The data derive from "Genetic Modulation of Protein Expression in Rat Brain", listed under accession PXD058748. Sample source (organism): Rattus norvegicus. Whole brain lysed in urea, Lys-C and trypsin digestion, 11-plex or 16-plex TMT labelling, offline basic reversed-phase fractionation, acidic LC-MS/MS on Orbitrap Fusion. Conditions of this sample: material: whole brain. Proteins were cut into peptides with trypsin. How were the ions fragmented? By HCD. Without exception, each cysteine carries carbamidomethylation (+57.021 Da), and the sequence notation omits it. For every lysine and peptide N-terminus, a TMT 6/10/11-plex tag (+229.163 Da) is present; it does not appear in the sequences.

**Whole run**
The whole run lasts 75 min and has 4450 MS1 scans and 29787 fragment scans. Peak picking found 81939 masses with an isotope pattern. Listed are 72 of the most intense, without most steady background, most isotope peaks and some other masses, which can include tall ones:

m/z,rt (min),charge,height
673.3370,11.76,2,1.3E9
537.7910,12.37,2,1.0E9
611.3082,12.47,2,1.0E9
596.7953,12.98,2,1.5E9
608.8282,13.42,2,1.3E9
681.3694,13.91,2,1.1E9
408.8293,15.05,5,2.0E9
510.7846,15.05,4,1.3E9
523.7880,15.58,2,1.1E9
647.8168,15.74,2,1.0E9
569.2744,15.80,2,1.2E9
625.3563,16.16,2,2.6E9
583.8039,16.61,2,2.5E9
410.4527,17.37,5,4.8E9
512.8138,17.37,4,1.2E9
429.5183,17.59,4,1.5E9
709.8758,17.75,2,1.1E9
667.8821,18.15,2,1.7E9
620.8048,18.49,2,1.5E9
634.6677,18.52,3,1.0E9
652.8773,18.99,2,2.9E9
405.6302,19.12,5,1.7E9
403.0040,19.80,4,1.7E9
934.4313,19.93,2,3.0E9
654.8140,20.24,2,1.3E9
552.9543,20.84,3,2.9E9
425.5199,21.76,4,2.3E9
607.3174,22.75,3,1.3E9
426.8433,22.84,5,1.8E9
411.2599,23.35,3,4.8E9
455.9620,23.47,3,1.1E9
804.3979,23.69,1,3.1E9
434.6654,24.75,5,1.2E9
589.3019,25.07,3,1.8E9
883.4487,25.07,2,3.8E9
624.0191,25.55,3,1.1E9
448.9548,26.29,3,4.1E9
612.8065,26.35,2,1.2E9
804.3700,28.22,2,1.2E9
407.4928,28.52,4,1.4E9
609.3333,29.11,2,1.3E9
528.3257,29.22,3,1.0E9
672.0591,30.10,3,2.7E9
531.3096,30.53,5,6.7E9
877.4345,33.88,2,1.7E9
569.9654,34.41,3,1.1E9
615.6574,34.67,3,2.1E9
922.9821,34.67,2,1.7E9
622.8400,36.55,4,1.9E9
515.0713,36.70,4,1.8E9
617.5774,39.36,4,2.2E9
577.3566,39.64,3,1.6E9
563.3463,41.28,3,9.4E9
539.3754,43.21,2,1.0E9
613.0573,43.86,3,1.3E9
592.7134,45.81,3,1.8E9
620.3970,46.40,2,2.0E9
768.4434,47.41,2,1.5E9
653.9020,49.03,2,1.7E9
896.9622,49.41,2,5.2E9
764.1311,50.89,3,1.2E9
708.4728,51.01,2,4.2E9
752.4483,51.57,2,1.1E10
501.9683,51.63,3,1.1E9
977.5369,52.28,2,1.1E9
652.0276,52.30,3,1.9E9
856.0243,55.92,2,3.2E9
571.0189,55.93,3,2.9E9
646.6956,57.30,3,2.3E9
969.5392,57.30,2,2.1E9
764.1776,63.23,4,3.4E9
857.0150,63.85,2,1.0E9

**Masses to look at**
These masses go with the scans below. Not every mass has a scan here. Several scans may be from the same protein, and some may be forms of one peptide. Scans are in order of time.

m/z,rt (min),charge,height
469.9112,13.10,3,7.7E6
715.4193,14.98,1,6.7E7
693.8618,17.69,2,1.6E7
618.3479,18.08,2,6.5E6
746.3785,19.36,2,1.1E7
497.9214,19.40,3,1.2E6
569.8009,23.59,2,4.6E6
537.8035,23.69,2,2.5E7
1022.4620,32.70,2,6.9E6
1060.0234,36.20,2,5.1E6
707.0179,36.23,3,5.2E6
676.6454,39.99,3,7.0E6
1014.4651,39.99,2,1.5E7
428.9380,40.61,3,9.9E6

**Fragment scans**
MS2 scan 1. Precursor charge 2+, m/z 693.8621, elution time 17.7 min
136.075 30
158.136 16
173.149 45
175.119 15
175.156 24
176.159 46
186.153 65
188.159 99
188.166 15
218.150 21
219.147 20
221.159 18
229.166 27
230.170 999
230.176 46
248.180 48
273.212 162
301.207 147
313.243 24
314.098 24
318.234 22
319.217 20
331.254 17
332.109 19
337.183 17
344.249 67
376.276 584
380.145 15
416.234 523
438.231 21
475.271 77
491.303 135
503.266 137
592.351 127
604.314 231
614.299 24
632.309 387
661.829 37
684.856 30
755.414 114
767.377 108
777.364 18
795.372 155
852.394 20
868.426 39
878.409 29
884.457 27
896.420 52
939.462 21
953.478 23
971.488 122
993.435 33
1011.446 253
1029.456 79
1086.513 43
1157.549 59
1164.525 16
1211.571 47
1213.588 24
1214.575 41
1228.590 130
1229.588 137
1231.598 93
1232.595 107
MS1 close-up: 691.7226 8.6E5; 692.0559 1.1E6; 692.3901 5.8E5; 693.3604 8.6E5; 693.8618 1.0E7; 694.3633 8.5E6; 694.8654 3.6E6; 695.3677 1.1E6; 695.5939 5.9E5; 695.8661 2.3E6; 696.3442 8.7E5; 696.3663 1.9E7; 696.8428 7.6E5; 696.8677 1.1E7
Ion assignments: 376.28: y1+ +K | 491.30: y2+ +D | 592.35: y3+ +T | 755.41: y4+ +Y | 884.46: y5+ +E | 971.49: y6+ +S | 1086.51: y7+ +D | 301.21: b1+ +A | 416.23: b2+ +D | 503.27: b3+ +S | 632.31: b4+ +E | 795.37: b5+ +Y | 896.42: b6+ +T | 1011.45: b7+ +D | 953.48: y6-H2O+ | 614.30: b4-H2O+ | 777.36: b5-H2O+ | 878.41: b6-H2O+ | 993.44: b7-H2O+ | 273.21: a1+ | 475.27: a3+ | 604.31: a4+ | 767.38: a5+ | 868.43: a6+ | 684.86: precursor-H2O++ | 314.10: internal-DSE-H2O | 332.11: internal-DSE | 380.15: internal-SEY | 136.08: Y immonium | 230.17: cleaved tag
Plausible peptides:
1) ADSEYTDK (0.99)

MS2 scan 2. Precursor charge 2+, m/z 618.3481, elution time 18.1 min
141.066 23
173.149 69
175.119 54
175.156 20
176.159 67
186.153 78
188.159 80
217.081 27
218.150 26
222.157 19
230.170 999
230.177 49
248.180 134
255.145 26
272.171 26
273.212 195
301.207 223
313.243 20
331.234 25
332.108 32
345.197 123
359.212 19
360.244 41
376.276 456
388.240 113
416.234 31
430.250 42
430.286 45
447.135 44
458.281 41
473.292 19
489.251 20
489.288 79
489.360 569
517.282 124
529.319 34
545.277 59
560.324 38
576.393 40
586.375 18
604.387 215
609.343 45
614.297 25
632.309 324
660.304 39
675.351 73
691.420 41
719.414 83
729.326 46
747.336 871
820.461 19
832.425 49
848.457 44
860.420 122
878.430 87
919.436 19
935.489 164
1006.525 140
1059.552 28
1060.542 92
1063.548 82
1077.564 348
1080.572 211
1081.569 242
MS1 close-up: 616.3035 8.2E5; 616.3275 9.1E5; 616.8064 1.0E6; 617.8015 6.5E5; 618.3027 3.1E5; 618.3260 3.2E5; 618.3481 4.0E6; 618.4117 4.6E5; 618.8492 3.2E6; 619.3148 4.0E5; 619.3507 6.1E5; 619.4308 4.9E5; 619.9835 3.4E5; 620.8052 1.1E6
Ion assignments: 376.28: y1+ +K | 489.36: y2+ +I | 604.39: y3+ +D | 719.41: y4+ +D | 848.46: y5+ +E | 935.49: y6+ +S | 301.21: b1+ +A | 388.24: b2+ +S | 517.28: b3+ +E | 632.31: b4+ +D | 747.34: b5+ +D | 860.42: b6+ +I | 586.38: y3-H2O+ | 614.30: b4-H2O+ | 729.33: b5-H2O+ | 273.21: a1+ | 360.24: a2+ | 489.29: a3+ | 832.43: a6+ | 609.34: precursor-H2O++ | 217.08: internal-SE | 332.11: internal-SED | 447.14: internal-SEDD | 230.17: cleaved tag
Plausible peptides:
1) ASEDDIK (0.99)

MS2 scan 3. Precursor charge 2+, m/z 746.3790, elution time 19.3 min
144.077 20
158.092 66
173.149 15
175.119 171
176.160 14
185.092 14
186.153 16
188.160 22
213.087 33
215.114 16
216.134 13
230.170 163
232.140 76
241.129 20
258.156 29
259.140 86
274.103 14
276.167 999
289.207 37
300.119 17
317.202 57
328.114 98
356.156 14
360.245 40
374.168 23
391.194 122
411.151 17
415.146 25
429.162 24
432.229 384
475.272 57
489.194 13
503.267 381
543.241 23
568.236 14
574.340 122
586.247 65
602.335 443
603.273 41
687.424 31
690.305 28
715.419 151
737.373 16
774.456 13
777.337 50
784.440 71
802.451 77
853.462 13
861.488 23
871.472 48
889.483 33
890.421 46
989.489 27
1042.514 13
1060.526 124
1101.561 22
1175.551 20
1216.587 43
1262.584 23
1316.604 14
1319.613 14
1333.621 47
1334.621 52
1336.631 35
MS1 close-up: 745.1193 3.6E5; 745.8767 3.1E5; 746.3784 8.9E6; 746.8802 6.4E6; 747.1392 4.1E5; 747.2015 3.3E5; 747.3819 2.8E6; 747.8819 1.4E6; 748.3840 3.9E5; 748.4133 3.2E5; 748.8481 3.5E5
Ion assignments: 175.12: y1+ +R | 276.17: y2+ +T | 391.19: y3+ +D | 603.27: y5+ +PD | 690.31: y6+ +S | 777.34: y7+ +S | 890.42: y8+ +I | 989.49: y9+ +V | 1060.53: y10+ +A | 1175.55: y11+ +D | 317.20: b1+ +S | 432.23: b2+ +D | 503.27: b3+ +A | 602.34: b4+ +V | 715.42: b5+ +I | 802.45: b6+ +S | 889.48: b7+ +S | 1101.56: b9+ +PD | 1216.59: b10+ +D | 158.09: y1-NH3+ | 258.16: y2-H2O+ | 259.14: y2-NH3+ | 374.17: y3-NH3+ | 489.19: y4-NH3+ | 586.25: y5-NH3+ | 1042.51: y10-H2O+ | 784.44: b6-H2O+ | 871.47: b7-H2O+ | 289.21: a1+ | 475.27: a3+ | 574.34: a4+ | 687.42: a5+ | 774.46: a6+ | 861.49: a7+ | 737.37: precursor-H2O++ | 185.09: internal-SP | 213.09: internal-PD | 300.12: internal-SPD | 328.11: internal-PDD | 415.15: internal-SPDD | 429.16: internal-PDDT | 230.17: cleaved tag
Plausible peptides:
1) SDAVISSPDDTR (0.99)

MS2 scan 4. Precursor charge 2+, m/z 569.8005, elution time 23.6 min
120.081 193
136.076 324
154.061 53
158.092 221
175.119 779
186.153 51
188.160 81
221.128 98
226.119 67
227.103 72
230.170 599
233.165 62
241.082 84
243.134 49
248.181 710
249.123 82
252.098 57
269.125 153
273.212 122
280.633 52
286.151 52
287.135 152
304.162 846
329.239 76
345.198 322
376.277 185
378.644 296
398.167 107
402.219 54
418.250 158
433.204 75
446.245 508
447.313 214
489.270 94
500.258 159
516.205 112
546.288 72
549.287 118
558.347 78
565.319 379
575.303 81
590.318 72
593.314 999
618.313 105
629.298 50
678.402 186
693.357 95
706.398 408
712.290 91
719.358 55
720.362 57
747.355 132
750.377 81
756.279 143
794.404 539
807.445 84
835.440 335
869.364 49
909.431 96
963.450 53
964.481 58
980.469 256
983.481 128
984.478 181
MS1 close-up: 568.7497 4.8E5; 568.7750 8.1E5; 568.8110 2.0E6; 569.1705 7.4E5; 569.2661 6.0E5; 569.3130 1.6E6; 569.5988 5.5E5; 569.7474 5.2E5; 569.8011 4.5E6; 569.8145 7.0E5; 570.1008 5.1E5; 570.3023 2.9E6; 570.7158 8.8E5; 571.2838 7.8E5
Ion assignments: 175.12: y1+ +R | 304.16: y2+ +E | 433.20: y3+ +E | 546.29: y4+ +I | 693.36: y5+ +F | 794.40: y6+ +T | 345.20: b1+ +D | 446.25: b2+ +T | 593.31: b3+ +F | 706.40: b4+ +I | 835.44: b5+ +E | 964.48: b6+ +E | 158.09: y1-NH3+ | 286.15: y2-H2O+ | 287.14: y2-NH3+ | 575.30: b3-H2O+ | 418.25: a2+ | 565.32: a3+ | 678.40: a4+ | 807.45: a5+ | 221.13: internal-TF-CO | 243.13: internal-IE | 249.12: internal-TF | 120.08: F immonium | 230.17: cleaved tag
Plausible peptides:
1) DTFIEER (0.99)

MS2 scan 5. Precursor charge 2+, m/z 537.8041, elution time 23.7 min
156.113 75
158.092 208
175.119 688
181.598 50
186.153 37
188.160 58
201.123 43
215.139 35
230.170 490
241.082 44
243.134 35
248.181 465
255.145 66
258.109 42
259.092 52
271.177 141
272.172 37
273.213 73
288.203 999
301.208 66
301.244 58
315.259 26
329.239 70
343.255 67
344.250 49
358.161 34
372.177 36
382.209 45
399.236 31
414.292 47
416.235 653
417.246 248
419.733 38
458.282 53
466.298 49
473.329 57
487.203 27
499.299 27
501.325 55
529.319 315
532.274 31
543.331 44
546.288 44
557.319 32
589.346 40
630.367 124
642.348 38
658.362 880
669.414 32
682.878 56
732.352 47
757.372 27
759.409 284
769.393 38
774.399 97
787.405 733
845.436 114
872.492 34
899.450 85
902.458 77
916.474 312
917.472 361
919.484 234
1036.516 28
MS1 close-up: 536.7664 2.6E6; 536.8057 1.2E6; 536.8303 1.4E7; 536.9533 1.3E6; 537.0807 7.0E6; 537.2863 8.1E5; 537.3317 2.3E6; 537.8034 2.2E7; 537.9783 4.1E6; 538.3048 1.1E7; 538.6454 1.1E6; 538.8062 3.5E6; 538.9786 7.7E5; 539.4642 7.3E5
Ion assignments: 175.12: y1+ +R | 288.20: y2+ +I | 417.25: y3+ +E | 546.29: y4+ +E | 774.40: y6+ +DI | 301.21: b1+ +A | 416.24: b2+ +D | 529.32: b3+ +I | 658.36: b4+ +E | 787.41: b5+ +E | 158.09: y1-NH3+ | 271.18: y2-NH3+ | 399.24: y3-H2O+ | 642.35: y5-NH3+ | 757.37: y6-NH3+ | 769.39: b5-H2O+ | 273.21: a1+ | 501.33: a3+ | 630.37: a4+ | 759.41: a5+ | 215.14: internal-IE-CO | 241.08: internal-EE-H2O | 243.13: internal-IE | 259.09: internal-EE | 358.16: internal-DIE | 372.18: internal-IEE | 487.20: internal-DIEE | 230.17: cleaved tag
Plausible peptides:
1) ADIEEIR (0.70)
2) ADLEEIR (0.15)

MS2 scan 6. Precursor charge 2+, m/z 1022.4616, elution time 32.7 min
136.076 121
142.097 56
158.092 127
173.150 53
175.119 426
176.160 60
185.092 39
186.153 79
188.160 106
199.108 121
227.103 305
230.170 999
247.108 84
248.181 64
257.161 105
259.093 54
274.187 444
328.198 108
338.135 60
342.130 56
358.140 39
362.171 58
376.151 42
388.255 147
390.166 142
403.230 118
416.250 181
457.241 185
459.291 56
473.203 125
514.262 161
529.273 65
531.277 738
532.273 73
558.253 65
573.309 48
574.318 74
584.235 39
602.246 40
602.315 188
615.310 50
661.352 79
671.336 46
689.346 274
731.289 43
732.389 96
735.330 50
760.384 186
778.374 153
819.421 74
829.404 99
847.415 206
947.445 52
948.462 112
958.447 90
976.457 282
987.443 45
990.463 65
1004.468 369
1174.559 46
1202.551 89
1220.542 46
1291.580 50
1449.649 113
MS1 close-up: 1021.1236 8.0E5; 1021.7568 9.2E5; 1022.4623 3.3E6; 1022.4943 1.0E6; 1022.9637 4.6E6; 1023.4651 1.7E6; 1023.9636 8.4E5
Ion assignments: 175.12: y1+ +R | 274.19: y2+ +V | 403.23: y3+ +E | 532.27: y4+ +E | 416.25: b1+ +W | 531.28: b2+ +D | 602.32: b3+ +A | 689.35: b4+ +S | 760.38: b5+ +A | 847.42: b6+ +S | 976.46: b7+ +E | 1202.55: b9+ +PE | 158.09: y1-NH3+ | 257.16: y2-NH3+ | 514.26: y4-H2O+ | 615.31: y5-CH4SO+ | 778.37: y6-CH4SO+ | 1004.47: y8-CH4SO+ | 1220.54: y10-CH4SO+ | 1291.58: y11-CH4SO+ | 1449.65: y13-CH4SO+ | 671.34: b4-H2O+ | 829.40: b6-H2O+ | 958.45: b7-H2O+ | 388.26: a1+ | 574.32: a3+ | 661.35: a4+ | 732.39: a5+ | 819.42: a6+ | 948.46: a7+ | 1174.56: a9+ | 990.46: precursor-CH4SO++ | 199.11: internal-EP-CO | 227.10: internal-EP | 259.09: internal-EE | 390.17: internal-PEY | 136.08: Y immonium | 230.17: cleaved tag
Plausible peptides:
1) WDASASEPEYM[Oxidation]EEVR (0.99)

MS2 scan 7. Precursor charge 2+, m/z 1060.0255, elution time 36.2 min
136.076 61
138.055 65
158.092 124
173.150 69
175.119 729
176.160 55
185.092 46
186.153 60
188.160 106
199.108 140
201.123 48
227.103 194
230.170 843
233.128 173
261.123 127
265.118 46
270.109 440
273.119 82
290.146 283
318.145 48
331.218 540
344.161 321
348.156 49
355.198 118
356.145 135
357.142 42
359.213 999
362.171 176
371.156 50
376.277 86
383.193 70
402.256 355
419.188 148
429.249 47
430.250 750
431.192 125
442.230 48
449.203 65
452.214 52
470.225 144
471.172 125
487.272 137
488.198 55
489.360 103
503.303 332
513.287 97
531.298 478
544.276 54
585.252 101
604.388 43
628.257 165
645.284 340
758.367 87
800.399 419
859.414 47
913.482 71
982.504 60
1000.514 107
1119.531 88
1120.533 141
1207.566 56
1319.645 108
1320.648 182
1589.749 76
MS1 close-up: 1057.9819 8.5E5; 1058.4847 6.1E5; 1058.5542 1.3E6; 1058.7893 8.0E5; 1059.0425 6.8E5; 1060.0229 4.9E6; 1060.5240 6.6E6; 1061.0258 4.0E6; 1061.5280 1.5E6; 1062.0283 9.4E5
Ion assignments: 175.12: y1+ +R | 290.15: y2+ +D | 419.19: y3+ +E | 645.28: y5+ +PE | 758.37: y6+ +I | 859.41: y7+ +T | 1119.53: y9+ +PY | 1319.65: y11+ +IS | 359.21: b1+ +E | 430.25: b2+ +A | 531.30: b3+ +T | 800.40: b6+ +PGD | 913.48: b7+ +I | 1000.51: b8+ +S | 158.09: y1-NH3+ | 273.12: y2-NH3+ | 628.26: y5-NH3+ | 513.29: b3-H2O+ | 982.50: b8-H2O+ | 331.22: a1+ | 402.26: a2+ | 503.30: a3+ | 185.09: internal-SP | 199.11: internal-TP | 201.12: internal-IS | 227.10: internal-PE | 233.13: internal-PY-CO | 261.12: internal-PY | 265.12: internal-YT | 270.11: internal-PGD | 344.16: internal-PYT-H2O | 348.16: internal-SPY | 356.15: internal-PEE | 362.17: internal-PYT | 371.16: internal-TPGD | 383.19: internal-PGDI | 449.20: internal-SPYT | 470.23: internal-PGDIS | 471.17: internal-PEED | 136.08: Y immonium | 230.17: cleaved tag
Plausible peptides:
1) EATPGDISPYTIPEEDR (0.99)

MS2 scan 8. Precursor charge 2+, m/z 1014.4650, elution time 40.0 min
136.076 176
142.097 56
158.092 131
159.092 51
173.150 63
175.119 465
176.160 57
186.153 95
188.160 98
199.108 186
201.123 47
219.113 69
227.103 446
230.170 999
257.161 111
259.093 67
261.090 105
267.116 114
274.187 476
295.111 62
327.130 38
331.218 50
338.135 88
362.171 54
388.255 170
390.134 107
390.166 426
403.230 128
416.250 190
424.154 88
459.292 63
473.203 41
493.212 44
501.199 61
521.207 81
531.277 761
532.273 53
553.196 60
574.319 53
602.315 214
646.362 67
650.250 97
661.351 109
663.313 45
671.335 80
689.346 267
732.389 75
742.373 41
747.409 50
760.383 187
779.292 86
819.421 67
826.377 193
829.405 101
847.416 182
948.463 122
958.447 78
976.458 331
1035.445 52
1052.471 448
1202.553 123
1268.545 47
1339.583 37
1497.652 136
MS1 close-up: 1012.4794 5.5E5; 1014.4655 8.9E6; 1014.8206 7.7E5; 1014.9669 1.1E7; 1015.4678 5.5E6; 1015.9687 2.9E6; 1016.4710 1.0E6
Relative to scan 6, the neutral mass is about 15.99 Da lighter. Recurring here: that scan's b5+, b6+, b7+, b9+, y1+, y2+, y3+ and y4+.
Ion assignments: 175.12: y1+ +R | 274.19: y2+ +V | 403.23: y3+ +E | 532.27: y4+ +E | 663.31: y5+ +M | 826.38: y6+ +Y | 1052.47: y8+ +PE | 1268.55: y10+ +SE | 1339.58: y11+ +A | 1497.65: y13+ +AS | 416.25: b1+ +W | 531.28: b2+ +D | 602.32: b3+ +A | 689.35: b4+ +S | 760.38: b5+ +A | 847.42: b6+ +S | 976.46: b7+ +E | 1202.55: b9+ +PE | 158.09: y1-NH3+ | 257.16: y2-NH3+ | 1035.45: y8-NH3+ | 671.34: b4-H2O+ | 742.37: b5-H2O+ | 829.41: b6-H2O+ | 958.45: b7-H2O+ | 388.26: a1+ | 574.32: a3+ | 661.35: a4+ | 732.39: a5+ | 819.42: a6+ | 948.46: a7+ | 199.11: internal-EP-CO | 227.10: internal-EP | 259.09: internal-EE | 261.09: internal-ME | 267.12: internal-YM-CO | 295.11: internal-YM | 390.13: internal-MEE | 390.17: internal-PEY | 424.15: internal-EYM | 521.21: internal-PEYM | 553.20: internal-EYME | 650.25: internal-PEYME | 779.29: internal-PEYMEE | 136.08: Y immonium | 159.09: W immonium | 230.17: cleaved tag
Plausible peptides:
1) WDASASEPEYMEEVR (0.99)

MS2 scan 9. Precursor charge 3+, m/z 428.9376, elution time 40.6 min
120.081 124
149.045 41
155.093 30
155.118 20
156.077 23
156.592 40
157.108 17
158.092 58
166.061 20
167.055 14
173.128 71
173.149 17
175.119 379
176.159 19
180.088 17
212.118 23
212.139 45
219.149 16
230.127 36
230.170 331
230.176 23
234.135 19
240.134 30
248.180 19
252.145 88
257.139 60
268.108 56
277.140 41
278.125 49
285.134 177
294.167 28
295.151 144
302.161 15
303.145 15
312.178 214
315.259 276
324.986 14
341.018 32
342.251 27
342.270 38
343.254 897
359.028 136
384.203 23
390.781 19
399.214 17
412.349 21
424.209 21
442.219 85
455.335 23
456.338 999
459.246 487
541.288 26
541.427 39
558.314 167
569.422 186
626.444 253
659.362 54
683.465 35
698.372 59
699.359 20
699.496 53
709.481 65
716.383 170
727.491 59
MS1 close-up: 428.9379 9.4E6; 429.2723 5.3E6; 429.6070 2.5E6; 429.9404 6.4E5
Ion assignments: 175.12: y1+ +R | 312.18: y2+ +H | 156.59: y2++ | 459.25: y3+ +F | 230.13: y3++ | 558.31: y4+ +V | 659.36: y5+ +T | 716.38: y6+ +G | 343.25: b1+ +L | 456.34: b2+ +L | 569.42: b3+ +I | 626.44: b4+ +G | 727.49: b5+ +T | 157.11: y1-H2O+ | 158.09: y1-NH3+ | 294.17: y2-H2O+ | 295.15: y2-NH3+ | 442.22: y3-NH3+ | 541.29: y4-NH3+ | 698.37: y6-H2O+ | 699.36: y6-NH3+ | 709.48: b5-H2O+ | 315.26: a1+ | 541.43: a3+ | 699.50: a5+ | 257.14: internal-FH-CO | 285.13: internal-FH | 384.20: internal-VFH | 120.08: F immonium | 230.17: cleaved tag
Plausible peptides:
1) LLIGTVFHR (0.99)

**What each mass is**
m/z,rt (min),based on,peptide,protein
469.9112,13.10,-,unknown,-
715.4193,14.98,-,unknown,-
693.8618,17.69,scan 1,ADSEYTDK,Ephb2
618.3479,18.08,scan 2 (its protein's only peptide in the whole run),ASEDDIK,Atf2 (rests on one peptide)
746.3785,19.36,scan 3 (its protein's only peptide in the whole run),SDAVISSPDDTR,Ccdc91 (rests on one peptide)
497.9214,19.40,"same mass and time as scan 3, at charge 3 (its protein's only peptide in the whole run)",SDAVISSPDDTR,Ccdc91 (rests on one peptide)
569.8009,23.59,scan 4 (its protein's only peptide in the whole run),DTFIEER,Cttnbp2nl (rests on one peptide)
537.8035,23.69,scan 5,ADIEEIR (I or L uncertain),Nucb2 (or a close relative)
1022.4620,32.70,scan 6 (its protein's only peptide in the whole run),WDASASEPEYM[Oxidation]EEVR,Mfn2 (rests on one peptide)
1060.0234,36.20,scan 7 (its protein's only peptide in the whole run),EATPGDISPYTIPEEDR,Ipo7 (rests on one peptide)
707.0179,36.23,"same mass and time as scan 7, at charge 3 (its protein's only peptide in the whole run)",EATPGDISPYTIPEEDR,Ipo7 (rests on one peptide)
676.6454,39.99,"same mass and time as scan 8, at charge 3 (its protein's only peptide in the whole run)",WDASASEPEYMEEVR,Mfn2 (rests on one peptide)
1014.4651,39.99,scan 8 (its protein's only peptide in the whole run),WDASASEPEYMEEVR,Mfn2 (rests on one peptide)
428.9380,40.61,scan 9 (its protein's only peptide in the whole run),LLIGTVFHR,Pon1 (rests on one peptide)